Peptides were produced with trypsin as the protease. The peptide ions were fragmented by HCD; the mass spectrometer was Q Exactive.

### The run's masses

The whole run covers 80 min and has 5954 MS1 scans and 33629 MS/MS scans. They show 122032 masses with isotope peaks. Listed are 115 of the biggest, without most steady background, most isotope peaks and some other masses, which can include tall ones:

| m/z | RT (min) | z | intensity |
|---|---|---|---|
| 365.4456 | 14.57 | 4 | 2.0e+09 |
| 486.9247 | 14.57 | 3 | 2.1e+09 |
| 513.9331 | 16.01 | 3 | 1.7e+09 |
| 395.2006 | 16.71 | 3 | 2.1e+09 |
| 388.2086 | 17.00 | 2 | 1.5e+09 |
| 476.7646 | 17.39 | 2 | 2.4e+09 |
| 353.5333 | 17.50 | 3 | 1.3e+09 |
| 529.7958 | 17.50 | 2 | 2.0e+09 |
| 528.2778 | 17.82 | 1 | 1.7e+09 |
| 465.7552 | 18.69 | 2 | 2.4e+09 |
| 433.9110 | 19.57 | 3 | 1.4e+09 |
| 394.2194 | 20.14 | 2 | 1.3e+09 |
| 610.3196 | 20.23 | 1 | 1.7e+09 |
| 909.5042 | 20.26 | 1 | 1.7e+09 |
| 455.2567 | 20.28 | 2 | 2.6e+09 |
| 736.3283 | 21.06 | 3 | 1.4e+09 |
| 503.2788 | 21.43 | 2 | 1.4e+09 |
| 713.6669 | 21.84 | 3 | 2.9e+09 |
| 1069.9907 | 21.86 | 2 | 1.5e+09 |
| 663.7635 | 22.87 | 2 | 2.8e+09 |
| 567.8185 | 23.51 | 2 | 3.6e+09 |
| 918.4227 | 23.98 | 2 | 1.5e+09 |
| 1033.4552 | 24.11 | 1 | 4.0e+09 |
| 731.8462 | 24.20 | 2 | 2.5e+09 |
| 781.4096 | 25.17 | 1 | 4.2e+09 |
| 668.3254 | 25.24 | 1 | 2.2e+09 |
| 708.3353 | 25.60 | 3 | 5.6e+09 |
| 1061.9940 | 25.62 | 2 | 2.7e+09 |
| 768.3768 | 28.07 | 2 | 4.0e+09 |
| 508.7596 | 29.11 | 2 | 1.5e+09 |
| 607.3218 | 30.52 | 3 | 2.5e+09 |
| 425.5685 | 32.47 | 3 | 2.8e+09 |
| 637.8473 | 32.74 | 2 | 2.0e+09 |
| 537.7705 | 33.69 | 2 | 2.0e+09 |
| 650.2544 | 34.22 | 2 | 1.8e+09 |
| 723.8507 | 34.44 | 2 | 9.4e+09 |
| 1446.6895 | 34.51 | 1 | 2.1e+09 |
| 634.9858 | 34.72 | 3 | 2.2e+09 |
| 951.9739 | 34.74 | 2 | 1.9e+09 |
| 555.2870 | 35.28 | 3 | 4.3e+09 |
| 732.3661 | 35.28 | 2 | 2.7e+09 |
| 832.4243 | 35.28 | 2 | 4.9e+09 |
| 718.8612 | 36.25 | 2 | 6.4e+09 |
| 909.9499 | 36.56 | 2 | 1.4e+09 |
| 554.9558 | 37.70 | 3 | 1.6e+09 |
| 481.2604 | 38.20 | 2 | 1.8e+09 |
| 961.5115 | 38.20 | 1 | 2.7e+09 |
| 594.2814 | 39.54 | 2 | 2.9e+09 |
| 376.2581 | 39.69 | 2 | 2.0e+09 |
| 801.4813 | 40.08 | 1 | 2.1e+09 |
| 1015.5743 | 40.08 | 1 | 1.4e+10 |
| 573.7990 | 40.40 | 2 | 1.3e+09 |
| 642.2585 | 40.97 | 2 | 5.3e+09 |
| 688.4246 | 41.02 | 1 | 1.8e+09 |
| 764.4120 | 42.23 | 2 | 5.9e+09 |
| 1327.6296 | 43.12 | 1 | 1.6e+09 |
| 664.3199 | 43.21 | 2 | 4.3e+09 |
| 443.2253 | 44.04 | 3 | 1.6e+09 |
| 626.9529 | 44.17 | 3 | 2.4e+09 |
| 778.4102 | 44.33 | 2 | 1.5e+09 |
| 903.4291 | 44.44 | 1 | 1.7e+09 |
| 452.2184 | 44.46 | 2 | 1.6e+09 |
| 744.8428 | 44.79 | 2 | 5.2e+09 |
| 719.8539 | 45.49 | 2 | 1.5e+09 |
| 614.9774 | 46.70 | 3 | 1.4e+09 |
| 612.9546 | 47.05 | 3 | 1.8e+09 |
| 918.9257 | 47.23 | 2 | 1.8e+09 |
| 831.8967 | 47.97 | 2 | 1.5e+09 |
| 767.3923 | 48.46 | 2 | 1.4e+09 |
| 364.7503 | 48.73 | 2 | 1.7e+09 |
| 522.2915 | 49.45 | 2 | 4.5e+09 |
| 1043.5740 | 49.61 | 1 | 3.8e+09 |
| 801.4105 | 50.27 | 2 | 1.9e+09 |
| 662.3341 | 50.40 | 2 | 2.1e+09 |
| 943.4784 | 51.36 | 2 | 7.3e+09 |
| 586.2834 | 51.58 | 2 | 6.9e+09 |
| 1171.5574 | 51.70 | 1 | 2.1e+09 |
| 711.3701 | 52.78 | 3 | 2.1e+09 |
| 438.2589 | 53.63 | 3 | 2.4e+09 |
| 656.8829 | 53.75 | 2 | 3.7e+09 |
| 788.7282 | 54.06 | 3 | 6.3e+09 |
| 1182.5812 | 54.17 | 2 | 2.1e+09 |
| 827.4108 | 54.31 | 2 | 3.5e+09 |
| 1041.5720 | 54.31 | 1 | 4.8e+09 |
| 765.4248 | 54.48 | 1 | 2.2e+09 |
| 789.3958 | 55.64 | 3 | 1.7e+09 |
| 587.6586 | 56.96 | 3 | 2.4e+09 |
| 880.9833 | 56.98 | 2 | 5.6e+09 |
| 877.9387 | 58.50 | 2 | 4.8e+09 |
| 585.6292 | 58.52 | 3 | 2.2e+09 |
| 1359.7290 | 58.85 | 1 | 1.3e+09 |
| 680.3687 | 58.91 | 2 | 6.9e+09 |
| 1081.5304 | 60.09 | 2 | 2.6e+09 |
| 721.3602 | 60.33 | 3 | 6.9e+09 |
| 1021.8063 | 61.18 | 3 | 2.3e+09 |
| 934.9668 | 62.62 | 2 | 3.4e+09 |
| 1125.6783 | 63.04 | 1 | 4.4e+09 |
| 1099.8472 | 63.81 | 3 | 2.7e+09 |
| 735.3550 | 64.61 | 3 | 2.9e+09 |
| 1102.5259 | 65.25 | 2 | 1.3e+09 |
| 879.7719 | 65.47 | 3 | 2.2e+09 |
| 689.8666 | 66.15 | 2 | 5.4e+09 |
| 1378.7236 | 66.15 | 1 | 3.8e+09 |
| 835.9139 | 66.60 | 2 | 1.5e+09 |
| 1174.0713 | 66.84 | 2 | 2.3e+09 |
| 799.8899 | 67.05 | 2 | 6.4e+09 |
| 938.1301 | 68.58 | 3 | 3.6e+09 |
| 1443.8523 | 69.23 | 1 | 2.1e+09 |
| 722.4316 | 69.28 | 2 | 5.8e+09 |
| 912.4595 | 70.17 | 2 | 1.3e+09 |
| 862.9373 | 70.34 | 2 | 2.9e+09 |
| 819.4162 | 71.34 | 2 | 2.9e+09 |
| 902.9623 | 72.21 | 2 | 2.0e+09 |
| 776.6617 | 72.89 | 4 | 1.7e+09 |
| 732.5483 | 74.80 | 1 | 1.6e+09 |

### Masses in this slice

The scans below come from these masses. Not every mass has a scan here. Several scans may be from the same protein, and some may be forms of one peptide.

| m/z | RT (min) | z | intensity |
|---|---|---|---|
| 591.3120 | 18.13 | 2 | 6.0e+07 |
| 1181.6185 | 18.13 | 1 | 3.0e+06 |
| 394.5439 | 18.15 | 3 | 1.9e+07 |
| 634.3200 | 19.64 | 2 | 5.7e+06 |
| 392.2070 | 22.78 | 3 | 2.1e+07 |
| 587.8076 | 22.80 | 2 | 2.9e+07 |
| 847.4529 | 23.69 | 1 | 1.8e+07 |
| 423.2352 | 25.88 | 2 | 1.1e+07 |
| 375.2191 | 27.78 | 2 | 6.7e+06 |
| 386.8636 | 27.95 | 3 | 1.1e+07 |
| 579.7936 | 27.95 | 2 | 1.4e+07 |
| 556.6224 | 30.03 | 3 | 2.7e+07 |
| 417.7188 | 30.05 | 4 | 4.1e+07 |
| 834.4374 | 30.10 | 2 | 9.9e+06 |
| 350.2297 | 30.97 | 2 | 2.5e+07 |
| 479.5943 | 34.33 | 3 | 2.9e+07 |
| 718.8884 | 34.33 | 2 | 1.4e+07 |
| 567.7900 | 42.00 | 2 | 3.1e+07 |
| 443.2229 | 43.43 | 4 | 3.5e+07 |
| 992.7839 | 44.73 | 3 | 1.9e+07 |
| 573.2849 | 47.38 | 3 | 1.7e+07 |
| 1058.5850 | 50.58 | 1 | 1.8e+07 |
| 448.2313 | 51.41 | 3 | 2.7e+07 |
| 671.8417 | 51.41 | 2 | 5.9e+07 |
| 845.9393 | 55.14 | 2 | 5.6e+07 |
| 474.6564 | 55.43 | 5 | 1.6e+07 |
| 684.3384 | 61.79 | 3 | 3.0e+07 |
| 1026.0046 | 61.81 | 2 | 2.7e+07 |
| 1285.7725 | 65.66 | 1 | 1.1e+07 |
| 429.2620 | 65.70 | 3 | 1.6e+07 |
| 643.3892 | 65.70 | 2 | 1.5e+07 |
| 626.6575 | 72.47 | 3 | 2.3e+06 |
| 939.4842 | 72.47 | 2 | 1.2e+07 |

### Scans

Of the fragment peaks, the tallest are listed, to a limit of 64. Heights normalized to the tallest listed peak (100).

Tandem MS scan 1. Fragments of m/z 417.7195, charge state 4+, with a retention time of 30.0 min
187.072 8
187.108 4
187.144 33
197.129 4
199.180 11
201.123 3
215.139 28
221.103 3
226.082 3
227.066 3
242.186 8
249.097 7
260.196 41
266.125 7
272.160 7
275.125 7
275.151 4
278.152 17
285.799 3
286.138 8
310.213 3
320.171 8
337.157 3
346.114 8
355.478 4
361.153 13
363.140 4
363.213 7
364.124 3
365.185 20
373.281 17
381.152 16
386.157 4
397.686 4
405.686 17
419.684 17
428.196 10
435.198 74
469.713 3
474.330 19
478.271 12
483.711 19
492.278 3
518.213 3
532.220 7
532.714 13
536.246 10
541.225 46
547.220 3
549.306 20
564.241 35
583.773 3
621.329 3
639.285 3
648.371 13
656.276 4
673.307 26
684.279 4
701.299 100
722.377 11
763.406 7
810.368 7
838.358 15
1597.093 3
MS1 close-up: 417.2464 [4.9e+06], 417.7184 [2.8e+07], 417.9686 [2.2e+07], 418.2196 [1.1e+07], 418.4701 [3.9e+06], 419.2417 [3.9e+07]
Annotated peaks:
260.20 y2 +LK
373.28 y3 +L
187.14 y3²⁺
474.33 y4 +T
320.17 b2 +RY
435.20 b3 +D
564.24 b4 +E
701.30 b5 +H
838.36 b6 +H
419.68 b6²⁺
483.71 b7²⁺ +Q
541.23 b8²⁺ +D
361.15 b8³⁺
242.19 y2-H2O
547.22 b4-NH3
684.28 b5-NH3
532.22 b8-H2O²⁺
532.71 b8-NH3²⁺
639.29 b10-H2O²⁺
536.25 a4
673.31 a5
810.37 a6
197.13 int. LT-H2O
215.14 int. LT
266.13 int. HQ
275.13 int. HH
381.15 int. HQD
518.21 int. HHQD
Proposed sequence: RYDEHHQDLTLLK
P(correct): 99%

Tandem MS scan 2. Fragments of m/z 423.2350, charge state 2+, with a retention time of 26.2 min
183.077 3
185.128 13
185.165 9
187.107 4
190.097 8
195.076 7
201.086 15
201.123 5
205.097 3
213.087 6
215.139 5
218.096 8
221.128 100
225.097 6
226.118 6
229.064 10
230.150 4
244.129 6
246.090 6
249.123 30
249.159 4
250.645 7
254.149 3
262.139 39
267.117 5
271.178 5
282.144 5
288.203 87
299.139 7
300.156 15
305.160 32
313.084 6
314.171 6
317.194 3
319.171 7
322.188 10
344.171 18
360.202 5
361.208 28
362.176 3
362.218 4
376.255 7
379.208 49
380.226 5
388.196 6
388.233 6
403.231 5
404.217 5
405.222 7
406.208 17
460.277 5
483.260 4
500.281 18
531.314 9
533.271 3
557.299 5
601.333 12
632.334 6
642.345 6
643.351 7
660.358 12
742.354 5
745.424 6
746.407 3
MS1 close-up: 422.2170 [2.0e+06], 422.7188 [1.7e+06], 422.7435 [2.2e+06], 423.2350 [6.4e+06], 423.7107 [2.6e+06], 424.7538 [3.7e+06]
Annotated peaks: no ion series assigned
Proposed sequence: unidentified

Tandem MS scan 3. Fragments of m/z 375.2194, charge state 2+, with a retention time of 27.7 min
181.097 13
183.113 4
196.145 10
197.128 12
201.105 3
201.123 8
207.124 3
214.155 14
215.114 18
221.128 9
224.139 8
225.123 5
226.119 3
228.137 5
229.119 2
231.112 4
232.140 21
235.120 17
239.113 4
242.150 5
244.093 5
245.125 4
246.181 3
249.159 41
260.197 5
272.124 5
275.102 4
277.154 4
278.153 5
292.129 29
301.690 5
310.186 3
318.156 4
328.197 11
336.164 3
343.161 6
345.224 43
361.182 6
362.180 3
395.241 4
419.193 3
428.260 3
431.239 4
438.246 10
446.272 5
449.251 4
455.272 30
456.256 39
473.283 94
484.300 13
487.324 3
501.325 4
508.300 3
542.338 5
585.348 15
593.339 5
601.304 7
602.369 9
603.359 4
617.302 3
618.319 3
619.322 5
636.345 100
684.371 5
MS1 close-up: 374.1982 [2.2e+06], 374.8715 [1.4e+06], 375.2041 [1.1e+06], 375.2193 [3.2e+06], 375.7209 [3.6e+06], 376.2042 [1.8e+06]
Annotated peaks: no ion series assigned
Proposed sequence: none found

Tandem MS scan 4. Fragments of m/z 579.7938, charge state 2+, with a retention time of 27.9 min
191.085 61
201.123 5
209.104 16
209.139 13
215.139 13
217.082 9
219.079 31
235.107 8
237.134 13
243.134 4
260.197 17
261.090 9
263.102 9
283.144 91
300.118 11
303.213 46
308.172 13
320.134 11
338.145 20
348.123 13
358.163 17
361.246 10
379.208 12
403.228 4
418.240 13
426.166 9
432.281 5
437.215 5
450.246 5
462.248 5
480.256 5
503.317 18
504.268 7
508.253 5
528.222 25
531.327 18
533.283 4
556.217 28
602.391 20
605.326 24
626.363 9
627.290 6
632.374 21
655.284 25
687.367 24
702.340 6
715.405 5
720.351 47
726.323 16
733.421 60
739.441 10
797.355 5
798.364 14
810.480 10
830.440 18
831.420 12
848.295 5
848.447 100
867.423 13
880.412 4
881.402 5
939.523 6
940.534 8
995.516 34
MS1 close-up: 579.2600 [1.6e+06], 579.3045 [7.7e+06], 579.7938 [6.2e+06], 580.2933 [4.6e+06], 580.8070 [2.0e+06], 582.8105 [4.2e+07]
Annotated peaks:
303.21 y2 +RK
418.24 y3 +D
531.33 y4 +I
632.37 y5 +T
733.42 y6 +T
848.45 y7 +D
995.52 y8 +F
426.17 b3 +YFD
715.41 y6-H2O
830.44 y7-H2O
831.42 y7-NH3
283.14 a2
Proposed sequence: YFDTTIDRK
P(correct): 99%
Likely co-fragmented peptide: SMEAHVAATLK (2+), giving b2 219.08, y2 260.20, b3 348.12, y3 361.25, y4 432.28, y5 503.32, b5 556.22, y6 602.39, b6 655.28, b7 726.32, y7 739.44, b8 797.36, y8 810.48, y9 939.52

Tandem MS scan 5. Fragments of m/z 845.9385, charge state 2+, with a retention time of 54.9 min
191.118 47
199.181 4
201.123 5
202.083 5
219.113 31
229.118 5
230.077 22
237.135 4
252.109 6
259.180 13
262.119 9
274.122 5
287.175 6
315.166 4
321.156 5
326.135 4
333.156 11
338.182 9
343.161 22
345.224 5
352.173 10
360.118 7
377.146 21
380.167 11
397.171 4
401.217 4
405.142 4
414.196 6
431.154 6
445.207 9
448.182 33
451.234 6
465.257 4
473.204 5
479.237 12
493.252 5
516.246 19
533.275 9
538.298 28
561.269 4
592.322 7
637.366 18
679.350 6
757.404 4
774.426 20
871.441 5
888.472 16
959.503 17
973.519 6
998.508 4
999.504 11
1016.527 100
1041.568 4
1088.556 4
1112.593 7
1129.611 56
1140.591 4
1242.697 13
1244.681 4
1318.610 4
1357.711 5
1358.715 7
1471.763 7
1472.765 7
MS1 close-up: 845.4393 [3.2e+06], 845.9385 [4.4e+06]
Annotated peaks:
338.18 y2 +YR
538.30 y4 +SL
637.37 y5 +V
774.43 y6 +H
888.47 y7 +N
959.50 y8 +A
1016.53 y9 +G
1129.61 y10 +L
1242.70 y11 +L
1357.71 y12 +D
1471.76 y13 +N
219.11 b2 +AF
333.16 b3 +N
448.18 b4 +D
561.27 b5 +L
321.16 y2-NH3
757.40 y6-NH3
871.44 y7-NH3
998.51 y9-H2O
999.50 y9-NH3
1112.59 y10-NH3
431.15 b4-NH3
191.12 a2
533.28 a5
201.12 int. SL
202.08 int. ND-CO
229.12 int. DL
230.08 int. ND
237.14 int. HV
252.11 int. NH
262.12 int. FN
343.16 int. NDL
377.15 int. FND
380.17 int. GANH
1358.72 y12 M+1
1472.77 y13 M+1
Proposed sequence: AFNDLLGANHVSLYR isolated at M+1
P(correct): 90%
From: Translation elongation factor 1-beta (LMXM_33_0840, E9B4Q5)

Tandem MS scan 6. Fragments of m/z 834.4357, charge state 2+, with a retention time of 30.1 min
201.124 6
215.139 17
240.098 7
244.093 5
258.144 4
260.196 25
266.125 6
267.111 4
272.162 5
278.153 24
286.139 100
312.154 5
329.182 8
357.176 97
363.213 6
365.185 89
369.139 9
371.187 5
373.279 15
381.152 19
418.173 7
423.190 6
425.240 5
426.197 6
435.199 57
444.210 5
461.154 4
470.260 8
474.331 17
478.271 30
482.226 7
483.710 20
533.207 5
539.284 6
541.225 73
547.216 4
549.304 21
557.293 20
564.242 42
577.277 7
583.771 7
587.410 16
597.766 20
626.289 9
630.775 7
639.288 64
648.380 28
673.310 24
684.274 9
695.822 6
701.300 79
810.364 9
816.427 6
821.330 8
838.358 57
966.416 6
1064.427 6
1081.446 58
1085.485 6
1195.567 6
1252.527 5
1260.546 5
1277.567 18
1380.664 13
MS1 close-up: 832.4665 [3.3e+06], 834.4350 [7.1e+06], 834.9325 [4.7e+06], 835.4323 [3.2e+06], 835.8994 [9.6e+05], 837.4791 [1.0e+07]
The same neutral mass as scan 1, in a different charge state and at about the same time. Shared peaks include that scan's b4, b5, b6, b7²⁺, b8²⁺, y2, y3 and y4.
Annotated peaks:
260.20 y2 +LK
373.28 y3 +L
474.33 y4 +T
587.41 y5 +L
435.20 b3 +RYD
564.24 b4 +E
701.30 b5 +H
838.36 b6 +H
966.42 b7 +Q
483.71 b7²⁺
1081.45 b8 +D
541.23 b8²⁺
597.77 b9²⁺ +L
418.17 b3-NH3
547.22 b4-NH3
684.27 b5-NH3
821.33 b6-NH3
1064.43 b8-NH3
1277.57 b10-H2O
639.29 b10-H2O²⁺
695.82 b11-H2O²⁺
810.36 a6
215.14 int. LT
244.09 int. QD
266.13 int. HQ
267.11 int. EH
357.18 int. QDL
381.15 int. HQD
Proposed sequence: RYDEHHQDLTLLK
P(correct): 90%

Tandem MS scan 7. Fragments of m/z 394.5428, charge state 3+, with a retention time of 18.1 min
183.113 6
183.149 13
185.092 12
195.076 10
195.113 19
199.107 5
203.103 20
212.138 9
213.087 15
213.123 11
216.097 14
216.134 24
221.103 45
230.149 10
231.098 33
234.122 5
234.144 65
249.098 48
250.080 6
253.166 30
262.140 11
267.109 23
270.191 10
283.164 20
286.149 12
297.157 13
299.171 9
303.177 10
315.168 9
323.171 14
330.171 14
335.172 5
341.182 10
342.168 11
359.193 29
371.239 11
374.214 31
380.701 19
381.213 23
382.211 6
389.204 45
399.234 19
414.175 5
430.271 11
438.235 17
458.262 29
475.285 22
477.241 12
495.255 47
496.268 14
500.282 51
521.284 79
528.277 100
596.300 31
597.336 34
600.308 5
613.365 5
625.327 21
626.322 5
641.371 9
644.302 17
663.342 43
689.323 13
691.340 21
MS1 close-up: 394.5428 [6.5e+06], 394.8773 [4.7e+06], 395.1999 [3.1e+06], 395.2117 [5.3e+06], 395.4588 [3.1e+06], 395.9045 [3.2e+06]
Annotated peaks:
234.14 y2 +SK
381.21 y3 +F
438.24 y4 +G
495.26 y5 +G
596.30 y6 +T
230.15 b2 +KT
359.19 b3 +E
458.26 b4 +V
216.13 y2-H2O
477.24 y5-H2O
212.14 b2-H2O
213.12 b2-NH3
341.18 b3-H2O
342.17 b3-NH3
216.10 int. TGG
Proposed sequence: KTEVQTGGFSK
P(correct): 99%

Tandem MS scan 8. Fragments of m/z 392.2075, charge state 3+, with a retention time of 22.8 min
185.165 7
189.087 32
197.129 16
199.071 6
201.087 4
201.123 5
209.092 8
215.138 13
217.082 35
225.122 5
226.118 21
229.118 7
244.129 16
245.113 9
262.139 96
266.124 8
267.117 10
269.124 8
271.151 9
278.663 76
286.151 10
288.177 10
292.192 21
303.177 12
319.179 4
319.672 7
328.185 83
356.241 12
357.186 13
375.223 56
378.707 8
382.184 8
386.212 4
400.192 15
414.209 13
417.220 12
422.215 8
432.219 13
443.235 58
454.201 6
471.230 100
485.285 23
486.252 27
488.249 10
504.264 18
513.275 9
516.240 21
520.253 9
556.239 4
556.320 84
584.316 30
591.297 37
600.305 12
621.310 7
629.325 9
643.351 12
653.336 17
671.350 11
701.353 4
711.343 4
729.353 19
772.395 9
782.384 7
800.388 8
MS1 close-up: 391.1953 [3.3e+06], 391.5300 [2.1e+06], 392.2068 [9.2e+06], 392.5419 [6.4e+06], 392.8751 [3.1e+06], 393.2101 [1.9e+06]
Annotated peaks:
262.14 y2 +DK
375.22 y3 +L
504.26 y4 +E
591.30 y5 +S
201.09 b2 +AE
357.19 b3 +R
414.21 b4 +G
471.23 b5 +G
584.32 b6 +L
671.35 b7 +S
800.39 b8 +E
244.13 y2-H2O
245.11 y2-NH3
486.25 y4-H2O
454.20 b5-NH3
653.34 b7-H2O
782.38 b8-H2O
386.21 a4
443.24 a5
556.32 a6
643.35 a7
772.40 a8
271.15 int. RGG
400.19 int. ERGG
Proposed sequence: AERGGLSELDK
P(correct): 99%

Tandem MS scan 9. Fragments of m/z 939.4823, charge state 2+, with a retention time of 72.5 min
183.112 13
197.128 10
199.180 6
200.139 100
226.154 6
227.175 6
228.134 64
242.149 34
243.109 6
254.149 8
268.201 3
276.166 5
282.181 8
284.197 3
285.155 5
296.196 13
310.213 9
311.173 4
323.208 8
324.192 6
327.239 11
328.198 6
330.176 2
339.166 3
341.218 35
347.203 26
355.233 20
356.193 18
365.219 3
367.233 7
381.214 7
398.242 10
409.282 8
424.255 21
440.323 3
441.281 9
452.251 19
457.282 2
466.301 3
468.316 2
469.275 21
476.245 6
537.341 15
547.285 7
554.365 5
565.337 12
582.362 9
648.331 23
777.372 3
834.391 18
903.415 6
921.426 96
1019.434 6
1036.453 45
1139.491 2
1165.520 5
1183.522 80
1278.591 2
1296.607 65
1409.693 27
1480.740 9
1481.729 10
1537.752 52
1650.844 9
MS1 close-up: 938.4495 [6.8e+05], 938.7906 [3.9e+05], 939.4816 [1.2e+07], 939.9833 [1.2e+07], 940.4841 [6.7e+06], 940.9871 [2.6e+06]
Annotated peaks:
276.17 y2 +TR
347.20 y3 +A
476.25 y4 +E
547.29 y5 +A
648.33 y6 +T
777.37 y7 +E
834.39 y8 +G
921.43 y9 +S
1036.45 y10 +D
1183.52 y11 +F
1296.61 y12 +L
1409.69 y13 +L
1480.74 y14 +A
1537.75 y15 +G
1650.84 y16 +I
228.13 b2 +NL
341.22 b3 +I
398.24 b4 +G
469.28 b5 +A
582.36 b6 +L
330.18 y3-NH3
903.42 y9-H2O
1019.43 y10-NH3
1165.52 y11-H2O
1278.59 y12-H2O
323.21 b3-H2O
324.19 b3-NH3
381.21 b4-NH3
452.25 b5-NH3
565.34 b6-NH3
200.14 a2
441.28 a5
554.37 a6
199.18 int. LI-CO
227.18 int. LI
242.15 int. IGA
284.20 int. LIG
355.23 int. LIGA
Proposed sequence: NLIGALLFDSGETAEATR
P(correct): 99%

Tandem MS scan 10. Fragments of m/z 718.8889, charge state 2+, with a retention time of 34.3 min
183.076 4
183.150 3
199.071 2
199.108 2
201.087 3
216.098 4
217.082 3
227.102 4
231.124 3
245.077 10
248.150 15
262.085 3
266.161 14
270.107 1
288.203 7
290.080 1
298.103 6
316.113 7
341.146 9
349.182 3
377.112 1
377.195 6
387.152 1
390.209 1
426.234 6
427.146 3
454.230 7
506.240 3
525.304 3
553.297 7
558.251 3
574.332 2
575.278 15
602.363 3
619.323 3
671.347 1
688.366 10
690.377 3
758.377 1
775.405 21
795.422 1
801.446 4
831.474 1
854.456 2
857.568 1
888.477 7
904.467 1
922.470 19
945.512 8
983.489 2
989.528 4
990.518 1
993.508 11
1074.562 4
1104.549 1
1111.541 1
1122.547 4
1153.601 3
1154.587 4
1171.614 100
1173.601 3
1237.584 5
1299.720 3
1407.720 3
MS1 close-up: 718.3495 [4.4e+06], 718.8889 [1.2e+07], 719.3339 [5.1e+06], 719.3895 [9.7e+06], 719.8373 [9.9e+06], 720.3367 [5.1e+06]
Annotated peaks:
377.20 y3 +MAR
506.24 y4 +E
619.32 y5 +I
831.47 y7 +IV
945.51 y8 +N
1074.56 y9 +E
1171.61 y10 +P
1299.72 y11 +K
266.16 b2 +HK
1153.60 y10-H2O
1154.59 y10-NH3
248.15 b2-H2O
1173.60 b10-H2O
199.11 int. PE-CO
227.10 int. PE
341.15 int. PEN
454.23 int. PENI
553.30 int. PENIV
Proposed sequence: HKPENIVIEMAR
P(correct): 99%

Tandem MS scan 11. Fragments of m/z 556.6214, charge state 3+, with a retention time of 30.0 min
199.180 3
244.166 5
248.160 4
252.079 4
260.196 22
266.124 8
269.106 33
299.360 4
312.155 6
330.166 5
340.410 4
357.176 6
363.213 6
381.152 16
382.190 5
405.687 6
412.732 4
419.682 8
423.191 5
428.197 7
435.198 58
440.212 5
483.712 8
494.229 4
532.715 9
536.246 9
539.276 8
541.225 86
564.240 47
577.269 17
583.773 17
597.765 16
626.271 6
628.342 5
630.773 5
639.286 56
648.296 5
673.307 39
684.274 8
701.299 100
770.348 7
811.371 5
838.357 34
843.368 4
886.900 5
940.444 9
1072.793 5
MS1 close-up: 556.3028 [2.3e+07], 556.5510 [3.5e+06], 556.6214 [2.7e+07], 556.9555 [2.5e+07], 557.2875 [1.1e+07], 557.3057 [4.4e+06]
The same neutral mass as scan 1, at another charge and at about the same time. Shared peaks include that scan's b3, b4, b5, b6, b6²⁺, b7²⁺, b8²⁺ and y2.
Annotated peaks:
260.20 y2 +LK
435.20 b3 +RYD
564.24 b4 +E
701.30 b5 +H
838.36 b6 +H
419.68 b6²⁺
483.71 b7²⁺ +Q
541.23 b8²⁺ +D
597.77 b9²⁺ +L
648.30 b10²⁺ +T
684.27 b5-NH3
532.72 b8-NH3²⁺
639.29 b10-H2O²⁺
536.25 a4
673.31 a5
266.12 int. HQ
312.16 int. DLT-H2O
330.17 int. DLT
357.18 int. QDL
381.15 int. HQD
Proposed sequence: RYDEHHQDLTLLK
P(correct): 99%

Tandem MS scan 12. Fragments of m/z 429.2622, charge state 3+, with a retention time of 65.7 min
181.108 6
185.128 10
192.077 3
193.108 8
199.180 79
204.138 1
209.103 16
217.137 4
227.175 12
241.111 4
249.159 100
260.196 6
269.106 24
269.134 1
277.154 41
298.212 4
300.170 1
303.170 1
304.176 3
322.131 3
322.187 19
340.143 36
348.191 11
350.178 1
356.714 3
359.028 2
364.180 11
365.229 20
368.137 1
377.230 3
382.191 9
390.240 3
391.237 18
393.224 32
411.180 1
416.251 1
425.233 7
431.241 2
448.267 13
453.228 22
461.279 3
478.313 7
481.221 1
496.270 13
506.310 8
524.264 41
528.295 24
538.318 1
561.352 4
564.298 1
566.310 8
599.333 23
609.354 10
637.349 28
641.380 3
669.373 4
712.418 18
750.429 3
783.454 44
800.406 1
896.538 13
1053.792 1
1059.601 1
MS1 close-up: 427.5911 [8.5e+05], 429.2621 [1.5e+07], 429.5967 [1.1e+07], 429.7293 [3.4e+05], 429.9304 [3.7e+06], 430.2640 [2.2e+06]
Annotated peaks:
260.20 y2 +IK
391.24 y3 +M
528.30 y4 +H
599.33 y5 +A
300.17 y5²⁺
712.42 y6 +L
356.71 y6²⁺
783.45 y7 +A
896.54 y8 +L
1059.60 y9 +Y
227.18 b2 +LI
390.24 b3 +Y
199.18 a2
298.21 int. LAL
322.19 int. LAH
340.14 int. AHM
348.19 int. YLA
382.19 int. HMI
393.22 int. ALAH
453.23 int. LAHM
461.28 int. IYLA
Proposed sequence: LIYLALAHMIK
P(correct): 99%

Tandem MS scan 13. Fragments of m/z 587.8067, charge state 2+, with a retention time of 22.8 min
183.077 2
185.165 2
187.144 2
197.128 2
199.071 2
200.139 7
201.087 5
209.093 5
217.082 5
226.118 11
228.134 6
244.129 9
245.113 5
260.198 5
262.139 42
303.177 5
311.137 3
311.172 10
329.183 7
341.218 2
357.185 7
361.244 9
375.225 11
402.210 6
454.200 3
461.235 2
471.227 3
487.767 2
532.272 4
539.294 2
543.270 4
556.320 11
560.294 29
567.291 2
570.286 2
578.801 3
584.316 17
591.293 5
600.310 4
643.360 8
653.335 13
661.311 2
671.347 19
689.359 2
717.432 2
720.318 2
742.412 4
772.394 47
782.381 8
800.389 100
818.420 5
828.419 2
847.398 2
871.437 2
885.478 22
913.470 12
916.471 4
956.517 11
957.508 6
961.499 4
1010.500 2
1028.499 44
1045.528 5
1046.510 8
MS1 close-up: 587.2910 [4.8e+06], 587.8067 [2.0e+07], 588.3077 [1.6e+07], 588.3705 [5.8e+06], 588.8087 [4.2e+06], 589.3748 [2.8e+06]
Same neutral mass as scan 8, at another charge and at about the same time. Recurring here: that scan's b3, b5, b6, b7, b8, y2, y3 and y5.
Annotated peaks:
262.14 y2 +DK
375.23 y3 +L
591.29 y5 +SE
818.42 y8 +GGL
487.77 y9²⁺ +R
201.09 b2 +AE
357.19 b3 +R
471.23 b5 +GG
584.32 b6 +L
671.35 b7 +S
800.39 b8 +E
913.47 b9 +L
1028.50 b10 +D
244.13 y2-H2O
245.11 y2-NH3
956.52 y9-H2O
957.51 y9-NH3
183.08 b2-H2O
454.20 b5-NH3
567.29 b6-NH3
653.34 b7-H2O
782.38 b8-H2O
1010.50 b10-H2O
556.32 a6
772.39 a8
885.48 a9
578.80 p-H2O²⁺
199.07 int. SE-H2O
217.08 int. SE
228.13 int. GGL
Proposed sequence: AERGGLSELDK
P(correct): 99%
Likely co-fragmented peptide: EAQWEADQAK (2+), giving y4 461.24, y5 532.27, y6 661.31, y7 847.40

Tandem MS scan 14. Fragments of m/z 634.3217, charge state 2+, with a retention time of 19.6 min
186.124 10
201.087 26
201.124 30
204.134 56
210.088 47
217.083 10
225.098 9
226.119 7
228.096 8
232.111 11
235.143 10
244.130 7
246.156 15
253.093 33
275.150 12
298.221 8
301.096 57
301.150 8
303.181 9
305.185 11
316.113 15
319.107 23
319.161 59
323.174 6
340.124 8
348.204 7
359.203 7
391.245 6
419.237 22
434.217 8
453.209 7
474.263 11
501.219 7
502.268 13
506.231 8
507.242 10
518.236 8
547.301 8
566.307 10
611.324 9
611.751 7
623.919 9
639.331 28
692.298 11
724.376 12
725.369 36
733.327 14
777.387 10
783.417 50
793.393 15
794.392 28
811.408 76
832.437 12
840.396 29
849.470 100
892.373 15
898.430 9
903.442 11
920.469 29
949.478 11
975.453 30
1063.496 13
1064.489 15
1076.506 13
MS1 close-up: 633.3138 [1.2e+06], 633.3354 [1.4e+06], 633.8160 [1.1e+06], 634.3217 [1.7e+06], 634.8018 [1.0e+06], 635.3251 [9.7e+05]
Annotated peaks:
204.13 y2 +GK
319.16 y3 +D
419.24 b3 +RYV
566.31 b4 +F
724.38 b6 +GT
811.41 b7 +S
1063.50 b9 +HD
186.12 y2-H2O
301.15 y3-H2O
793.39 b7-H2O
391.25 a3
783.42 a7
340.12 int. SHD
794.39 b7-H2O M+1
Proposed sequence: RYVFGTSHDGK isolated at M+1
P(correct): 40%
Could also be: other, probability 60%
From: Uncharacterized protein (LMXM_27_2170, E9AZC3), if the peptide is right

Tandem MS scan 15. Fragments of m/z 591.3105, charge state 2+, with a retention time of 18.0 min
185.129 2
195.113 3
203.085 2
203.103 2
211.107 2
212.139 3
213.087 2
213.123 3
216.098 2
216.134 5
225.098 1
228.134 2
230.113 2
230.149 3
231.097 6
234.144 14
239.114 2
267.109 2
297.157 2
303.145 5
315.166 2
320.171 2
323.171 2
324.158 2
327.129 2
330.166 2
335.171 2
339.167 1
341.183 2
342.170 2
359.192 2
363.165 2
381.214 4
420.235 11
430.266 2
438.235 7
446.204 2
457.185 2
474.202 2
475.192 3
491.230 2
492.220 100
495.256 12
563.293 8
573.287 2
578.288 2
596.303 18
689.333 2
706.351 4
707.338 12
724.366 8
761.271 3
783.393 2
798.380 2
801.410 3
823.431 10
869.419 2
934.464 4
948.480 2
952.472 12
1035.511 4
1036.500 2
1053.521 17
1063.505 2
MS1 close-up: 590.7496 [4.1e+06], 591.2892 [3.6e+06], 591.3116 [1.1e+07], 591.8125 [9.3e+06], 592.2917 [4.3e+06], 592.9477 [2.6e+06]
Same neutral mass as scan 7, at another charge and at about the same time. Shared peaks include scan 7's b2, b3, y2, y3, y4, y5 and y6.
Annotated peaks:
234.14 y2 +SK
381.21 y3 +F
438.24 y4 +G
495.26 y5 +G
596.30 y6 +T
724.37 y7 +Q
823.43 y8 +V
952.47 y9 +E
1053.52 y10 +T
230.15 b2 +KT
359.19 b3 +E
801.41 b8
948.48 b9 +F
1035.51 b10 +S
216.13 y2-H2O
578.29 y6-H2O
706.35 y7-H2O
707.34 y7-NH3
934.46 y9-H2O
1036.50 y10-NH3
212.14 b2-H2O
213.12 b2-NH3
341.18 b3-H2O
342.17 b3-NH3
783.39 b8-H2O
203.10 int. TE-CO
213.09 int. TE-H2O
216.10 int. TGG
228.13 int. VQ
230.11 int. QT
231.10 int. TE
330.17 int. TEV
363.17 int. TGGF
Proposed sequence: KTEVQTGGFSK
P(correct): 99%

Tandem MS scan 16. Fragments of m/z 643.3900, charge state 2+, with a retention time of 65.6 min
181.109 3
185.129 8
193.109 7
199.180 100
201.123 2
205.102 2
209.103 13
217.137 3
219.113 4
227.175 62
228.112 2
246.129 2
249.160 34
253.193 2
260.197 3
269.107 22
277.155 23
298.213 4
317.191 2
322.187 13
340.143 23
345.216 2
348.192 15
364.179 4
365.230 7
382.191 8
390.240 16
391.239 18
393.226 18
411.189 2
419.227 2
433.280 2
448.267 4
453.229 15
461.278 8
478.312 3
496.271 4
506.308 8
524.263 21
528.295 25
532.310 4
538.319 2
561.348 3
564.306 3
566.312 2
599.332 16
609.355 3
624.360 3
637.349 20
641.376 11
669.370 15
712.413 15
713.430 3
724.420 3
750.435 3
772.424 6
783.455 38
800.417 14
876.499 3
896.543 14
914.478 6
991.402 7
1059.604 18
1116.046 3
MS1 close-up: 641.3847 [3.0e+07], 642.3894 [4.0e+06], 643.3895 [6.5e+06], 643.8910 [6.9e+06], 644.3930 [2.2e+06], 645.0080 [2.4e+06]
The same neutral mass as scan 12, in a different charge state and at about the same time. Recurring here: scan 12's y2, y3, y4, y5, y6, y7, y8 and y9.
Annotated peaks:
260.20 y2 +IK
391.24 y3 +M
528.30 y4 +H
599.33 y5 +A
712.41 y6 +L
783.46 y7 +A
896.54 y8 +L
1059.60 y9 +Y
227.18 b2 +LI
390.24 b3 +Y
448.27 b8²⁺
199.18 a2
181.11 int. AH-CO
185.13 int. LA
209.10 int. AH
249.16 int. IY-CO
269.11 int. HM
277.16 int. IY
298.21 int. LAL
322.19 int. LAH
340.14 int. AHM
348.19 int. YLA
382.19 int. HMI
393.23 int. ALAH
453.23 int. LAHM
461.28 int. IYLA
Proposed sequence: LIYLALAHMIK
P(correct): 99%

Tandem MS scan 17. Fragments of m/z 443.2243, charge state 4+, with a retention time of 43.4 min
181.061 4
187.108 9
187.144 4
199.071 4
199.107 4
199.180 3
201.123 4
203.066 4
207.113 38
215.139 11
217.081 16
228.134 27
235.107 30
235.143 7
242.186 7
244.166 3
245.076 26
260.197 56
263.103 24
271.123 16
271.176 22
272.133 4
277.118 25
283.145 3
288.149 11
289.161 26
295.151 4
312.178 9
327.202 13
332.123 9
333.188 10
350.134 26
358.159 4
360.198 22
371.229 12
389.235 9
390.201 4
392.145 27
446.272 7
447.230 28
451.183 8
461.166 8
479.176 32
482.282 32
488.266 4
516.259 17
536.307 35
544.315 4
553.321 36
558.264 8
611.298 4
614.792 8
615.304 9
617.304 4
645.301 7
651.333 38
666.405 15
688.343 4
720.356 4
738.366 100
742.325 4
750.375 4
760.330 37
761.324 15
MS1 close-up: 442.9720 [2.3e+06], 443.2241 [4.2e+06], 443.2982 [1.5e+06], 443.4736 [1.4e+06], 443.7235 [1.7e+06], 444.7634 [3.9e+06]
Annotated peaks:
312.18 y2 +HR
482.28 y4 +GI
553.32 y5 +A
666.41 y6 +L
288.15 b2 +MR
516.26 b4 +VE
645.30 b5 +E
760.33 b6 +D
295.15 y2-NH3
447.23 y8-NH3²⁺
271.12 b2-NH3
742.33 b6-H2O
488.27 a4
617.30 a5
358.16 int. VEE
Proposed sequence: MRVEEDVDELAGIHR isolated at M+1
P(correct): 90%
From: Uncharacterized protein (LMXM_30_1670, E9B1W7)

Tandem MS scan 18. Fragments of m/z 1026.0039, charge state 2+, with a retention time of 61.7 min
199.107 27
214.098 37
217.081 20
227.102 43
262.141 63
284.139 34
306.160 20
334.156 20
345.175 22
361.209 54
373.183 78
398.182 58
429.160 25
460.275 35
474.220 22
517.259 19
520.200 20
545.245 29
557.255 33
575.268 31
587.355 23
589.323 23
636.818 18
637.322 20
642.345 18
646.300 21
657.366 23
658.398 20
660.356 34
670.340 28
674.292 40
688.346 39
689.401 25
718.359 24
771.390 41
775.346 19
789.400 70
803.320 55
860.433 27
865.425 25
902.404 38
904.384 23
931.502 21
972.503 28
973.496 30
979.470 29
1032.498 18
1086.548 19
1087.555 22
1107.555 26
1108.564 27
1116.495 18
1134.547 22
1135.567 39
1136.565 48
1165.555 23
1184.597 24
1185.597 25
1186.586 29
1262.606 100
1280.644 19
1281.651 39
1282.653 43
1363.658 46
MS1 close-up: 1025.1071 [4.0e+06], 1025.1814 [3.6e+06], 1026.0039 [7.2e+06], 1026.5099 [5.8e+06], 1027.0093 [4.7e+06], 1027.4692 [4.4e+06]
Annotated peaks:
262.14 y2 +DK
361.21 y3 +V
460.28 y4 +V
589.32 y5 +E
718.36 y6 +E
865.43 y7 +F
979.47 y8 +N
1165.56 y9 +W
1262.61 y10 +P
1363.66 y11 +T
345.18 b3 +KSE
474.22 b4 +E
575.27 b5 +T
688.35 b6 +I
789.40 b7 +T
1186.59 b10 +PWN
199.11 b2-NH3
557.26 b5-H2O
670.34 b6-H2O
771.39 b7-H2O
660.36 a6
398.18 int. PWN
674.29 int. PWNFE
Proposed sequence: KSEETITPWNFEEVVDK
P(correct): 99%

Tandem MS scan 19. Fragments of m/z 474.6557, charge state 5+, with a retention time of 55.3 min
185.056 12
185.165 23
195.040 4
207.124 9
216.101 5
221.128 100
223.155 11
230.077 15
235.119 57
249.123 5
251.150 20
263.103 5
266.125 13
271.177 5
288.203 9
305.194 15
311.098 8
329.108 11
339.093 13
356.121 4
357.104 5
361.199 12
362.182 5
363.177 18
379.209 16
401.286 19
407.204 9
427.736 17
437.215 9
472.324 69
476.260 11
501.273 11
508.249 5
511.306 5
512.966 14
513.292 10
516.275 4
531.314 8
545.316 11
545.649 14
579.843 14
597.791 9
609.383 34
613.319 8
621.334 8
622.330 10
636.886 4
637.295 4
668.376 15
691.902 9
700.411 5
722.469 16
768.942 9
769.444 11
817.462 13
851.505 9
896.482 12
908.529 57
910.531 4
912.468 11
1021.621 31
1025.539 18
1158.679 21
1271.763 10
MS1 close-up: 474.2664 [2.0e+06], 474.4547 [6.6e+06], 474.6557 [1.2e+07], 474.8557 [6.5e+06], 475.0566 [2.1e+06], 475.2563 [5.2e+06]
Annotated peaks:
288.20 y2 +LR
401.29 y3 +I
472.32 y4 +A
609.38 y5 +H
305.19 y5²⁺
722.47 y6 +L
851.51 y7 +E
908.53 y8 +G
1021.62 y9 +L
511.31 y9²⁺
1158.68 y10 +H
579.84 y10²⁺
1271.76 y11 +I
700.41 y12²⁺ +Q
768.94 y13²⁺ +H
512.97 y13³⁺
817.46 y14²⁺ +P
545.32 y14³⁺
249.12 b2 +TF
271.18 y2-NH3
691.90 y12-NH3²⁺
221.13 a2
207.12 int. PH-CO
223.16 int. IH-CO
235.12 int. PH
251.15 int. IH
263.10 int. FD
266.13 int. HQ
363.18 int. PHQ
379.21 int. HQI
437.22 int. HLGE
476.26 int. IPHQ
613.32 int. PHQIH
545.65 y14³⁺ M+1
769.44 y13²⁺ M+1
Proposed sequence: TFDN[+0.9840]GSIPHQIHLGELHAILR
P(correct): 45%
Could also be: TFDNGSIPHQIHLGELHAILR isolated at M+1, probability 45%
The extra dalton could be deamidation or an isotope peak.

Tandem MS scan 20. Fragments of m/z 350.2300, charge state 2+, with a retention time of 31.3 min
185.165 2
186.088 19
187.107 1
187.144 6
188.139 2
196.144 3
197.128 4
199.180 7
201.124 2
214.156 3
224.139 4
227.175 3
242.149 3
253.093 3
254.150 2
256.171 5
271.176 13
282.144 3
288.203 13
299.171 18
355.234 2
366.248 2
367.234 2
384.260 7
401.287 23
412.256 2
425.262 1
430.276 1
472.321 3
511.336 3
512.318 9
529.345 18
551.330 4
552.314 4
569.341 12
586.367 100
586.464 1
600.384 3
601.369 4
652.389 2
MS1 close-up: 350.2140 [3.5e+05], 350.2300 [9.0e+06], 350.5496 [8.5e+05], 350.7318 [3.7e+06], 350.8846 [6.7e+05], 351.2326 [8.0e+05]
Annotated peaks:
288.20 y2 +IR
529.35 y5 +AIG
586.37 y6 +G
242.15 b3 +IGA
355.23 b4 +I
412.26 b5 +G
271.18 y2-NH3
512.32 y5-NH3
569.34 y6-NH3
224.14 b3-H2O
214.16 a3
384.26 a5
299.17 int. GAIG
Proposed sequence: IGAIGIR
P(correct): 40%
Could also be: LGAVALR, probability 40%; other, probability 20%
Different peptides fit this precursor.

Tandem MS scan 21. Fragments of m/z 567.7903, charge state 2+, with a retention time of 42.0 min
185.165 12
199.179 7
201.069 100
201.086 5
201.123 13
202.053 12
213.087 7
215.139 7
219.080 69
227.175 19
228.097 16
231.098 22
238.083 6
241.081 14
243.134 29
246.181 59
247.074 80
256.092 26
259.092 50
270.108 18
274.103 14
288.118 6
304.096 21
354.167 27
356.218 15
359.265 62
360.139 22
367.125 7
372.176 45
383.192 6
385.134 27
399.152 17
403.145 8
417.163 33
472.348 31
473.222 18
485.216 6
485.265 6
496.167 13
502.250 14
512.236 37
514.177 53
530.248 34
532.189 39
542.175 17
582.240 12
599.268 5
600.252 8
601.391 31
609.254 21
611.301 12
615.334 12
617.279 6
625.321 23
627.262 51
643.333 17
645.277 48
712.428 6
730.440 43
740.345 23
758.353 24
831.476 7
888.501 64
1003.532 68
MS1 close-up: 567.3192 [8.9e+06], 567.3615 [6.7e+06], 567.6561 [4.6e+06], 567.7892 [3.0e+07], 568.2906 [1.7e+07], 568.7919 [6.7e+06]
Annotated peaks:
246.18 y2 +VK
359.27 y3 +L
472.35 y4 +L
601.39 y5 +E
730.44 y6 +E
831.48 y7 +T
888.50 y8 +G
1003.53 y9 +D
247.07 b2 +MD
304.10 b3 +G
712.43 y6-H2O
219.08 a2
256.09 int. DGT-H2O
270.11 int. GTE-H2O
274.10 int. DGT
288.12 int. GTE
354.17 int. EEL-H2O
356.22 int. ELL
360.14 int. TEE
372.18 int. EEL
403.15 int. DGTE
417.16 int. GTEE
473.22 int. TEEL
Proposed sequence: MDGTEELLVK
P(correct): 99%

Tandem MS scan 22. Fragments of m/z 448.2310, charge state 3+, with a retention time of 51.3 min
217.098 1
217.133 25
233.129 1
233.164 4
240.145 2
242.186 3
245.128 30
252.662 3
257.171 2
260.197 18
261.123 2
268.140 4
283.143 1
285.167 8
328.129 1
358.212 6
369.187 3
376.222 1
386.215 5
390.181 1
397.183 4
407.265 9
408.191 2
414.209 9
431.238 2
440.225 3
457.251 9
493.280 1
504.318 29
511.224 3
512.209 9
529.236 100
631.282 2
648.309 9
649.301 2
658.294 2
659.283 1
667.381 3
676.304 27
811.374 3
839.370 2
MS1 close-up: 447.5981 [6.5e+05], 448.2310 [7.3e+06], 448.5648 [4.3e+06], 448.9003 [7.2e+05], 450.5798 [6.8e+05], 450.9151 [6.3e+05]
Annotated peaks:
260.20 y2 +LK
407.27 y3 +F
504.32 y4 +P
252.66 y4²⁺
667.38 y5 +Y
285.17 b2 +RQ
414.21 b3 +E
529.24 b4 +D
676.30 b5 +F
839.37 b6 +Y
242.19 y2-H2O
268.14 b2-NH3
397.18 b3-NH3
511.22 b4-H2O
512.21 b4-NH3
658.29 b5-H2O
659.28 b5-NH3
257.17 a2
386.22 a3
648.31 a5
811.37 a6
217.13 int. PF-CO
233.13 int. YP-CO
245.13 int. PF
261.12 int. YP
358.21 int. PFL
408.19 int. FYP
Proposed sequence: RQEDFYPFLK
P(correct): 99%

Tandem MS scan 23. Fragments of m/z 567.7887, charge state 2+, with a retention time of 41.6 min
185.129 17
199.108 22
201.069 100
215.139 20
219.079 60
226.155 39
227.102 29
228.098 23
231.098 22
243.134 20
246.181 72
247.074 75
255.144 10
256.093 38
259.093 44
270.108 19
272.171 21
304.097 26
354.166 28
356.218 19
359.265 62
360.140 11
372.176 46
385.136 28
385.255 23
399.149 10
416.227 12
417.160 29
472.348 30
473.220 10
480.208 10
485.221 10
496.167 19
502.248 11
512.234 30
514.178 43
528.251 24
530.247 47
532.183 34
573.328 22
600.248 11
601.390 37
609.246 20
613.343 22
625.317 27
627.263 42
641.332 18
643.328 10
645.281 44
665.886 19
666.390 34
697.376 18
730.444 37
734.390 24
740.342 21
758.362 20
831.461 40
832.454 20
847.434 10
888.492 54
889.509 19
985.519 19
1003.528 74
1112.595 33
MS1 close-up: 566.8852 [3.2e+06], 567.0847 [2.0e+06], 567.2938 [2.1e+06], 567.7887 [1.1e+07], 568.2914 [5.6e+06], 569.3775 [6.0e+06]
Same precursor as scan 21 and at about the same time. Recurring here: that scan's b2, b3, y2, y3, y4, y5 and y9.
Annotated peaks:
246.18 y2 +VK
359.27 y3 +L
472.35 y4 +L
601.39 y5 +E
1003.53 y9
247.07 b2 +MD
304.10 b3 +G
985.52 y9-H2O
219.08 a2
354.17 int. EEL-H2O
356.22 int. ELL
360.14 int. TEE
372.18 int. EEL
417.16 int. GTEE
Proposed sequence: MDGTEELLVK
P(correct): 99%

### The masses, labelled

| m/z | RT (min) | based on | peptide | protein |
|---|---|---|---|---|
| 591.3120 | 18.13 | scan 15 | KTEVQTGGFSK | - |
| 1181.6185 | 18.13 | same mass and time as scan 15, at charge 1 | KTEVQTGGFSK | - |
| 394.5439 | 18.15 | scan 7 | KTEVQTGGFSK | - |
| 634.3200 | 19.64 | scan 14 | RYVFGTSHDGK isolated at M+1 (only a guess) | Uncharacterized protein (E9AZC3), if the peptide is right |
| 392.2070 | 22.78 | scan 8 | AERGGLSELDK | - |
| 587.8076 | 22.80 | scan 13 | AERGGLSELDK | - |
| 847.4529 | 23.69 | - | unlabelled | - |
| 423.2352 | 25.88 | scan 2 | unlabelled | - |
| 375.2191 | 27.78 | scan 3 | unlabelled | - |
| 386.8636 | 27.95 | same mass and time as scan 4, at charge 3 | YFDTTIDRK | - |
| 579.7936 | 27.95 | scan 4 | YFDTTIDRK | - |
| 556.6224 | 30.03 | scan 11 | RYDEHHQDLTLLK | - |
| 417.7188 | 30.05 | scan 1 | RYDEHHQDLTLLK | - |
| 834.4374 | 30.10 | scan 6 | RYDEHHQDLTLLK | - |
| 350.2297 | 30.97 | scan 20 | IGAIGIR (only a guess) | - |
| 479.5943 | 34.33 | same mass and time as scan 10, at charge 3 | HKPENIVIEMAR | - |
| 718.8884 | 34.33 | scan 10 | HKPENIVIEMAR | - |
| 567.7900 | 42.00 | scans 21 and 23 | MDGTEELLVK | - |
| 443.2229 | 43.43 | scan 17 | MRVEEDVDELAGIHR isolated at M+1 | Uncharacterized protein (E9B1W7) |
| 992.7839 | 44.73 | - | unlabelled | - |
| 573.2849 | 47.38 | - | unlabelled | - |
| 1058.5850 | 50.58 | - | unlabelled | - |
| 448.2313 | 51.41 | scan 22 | RQEDFYPFLK | - |
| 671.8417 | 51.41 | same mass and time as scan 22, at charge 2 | RQEDFYPFLK | - |
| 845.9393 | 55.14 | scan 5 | AFNDLLGANHVSLYR isolated at M+1 | Translation elongation factor 1-beta (E9B4Q5) |
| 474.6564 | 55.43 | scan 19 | TFDN[+0.9840]GSIPHQIHLGELHAILR (uncertain) | - |
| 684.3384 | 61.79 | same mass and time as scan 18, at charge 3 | KSEETITPWNFEEVVDK | - |
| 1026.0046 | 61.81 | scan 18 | KSEETITPWNFEEVVDK | - |
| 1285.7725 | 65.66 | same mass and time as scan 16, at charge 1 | LIYLALAHMIK | - |
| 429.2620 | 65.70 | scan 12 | LIYLALAHMIK | - |
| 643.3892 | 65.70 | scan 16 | LIYLALAHMIK | - |
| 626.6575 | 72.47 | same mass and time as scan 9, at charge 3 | NLIGALLFDSGETAEATR | - |
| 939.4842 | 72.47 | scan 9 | NLIGALLFDSGETAEATR | - |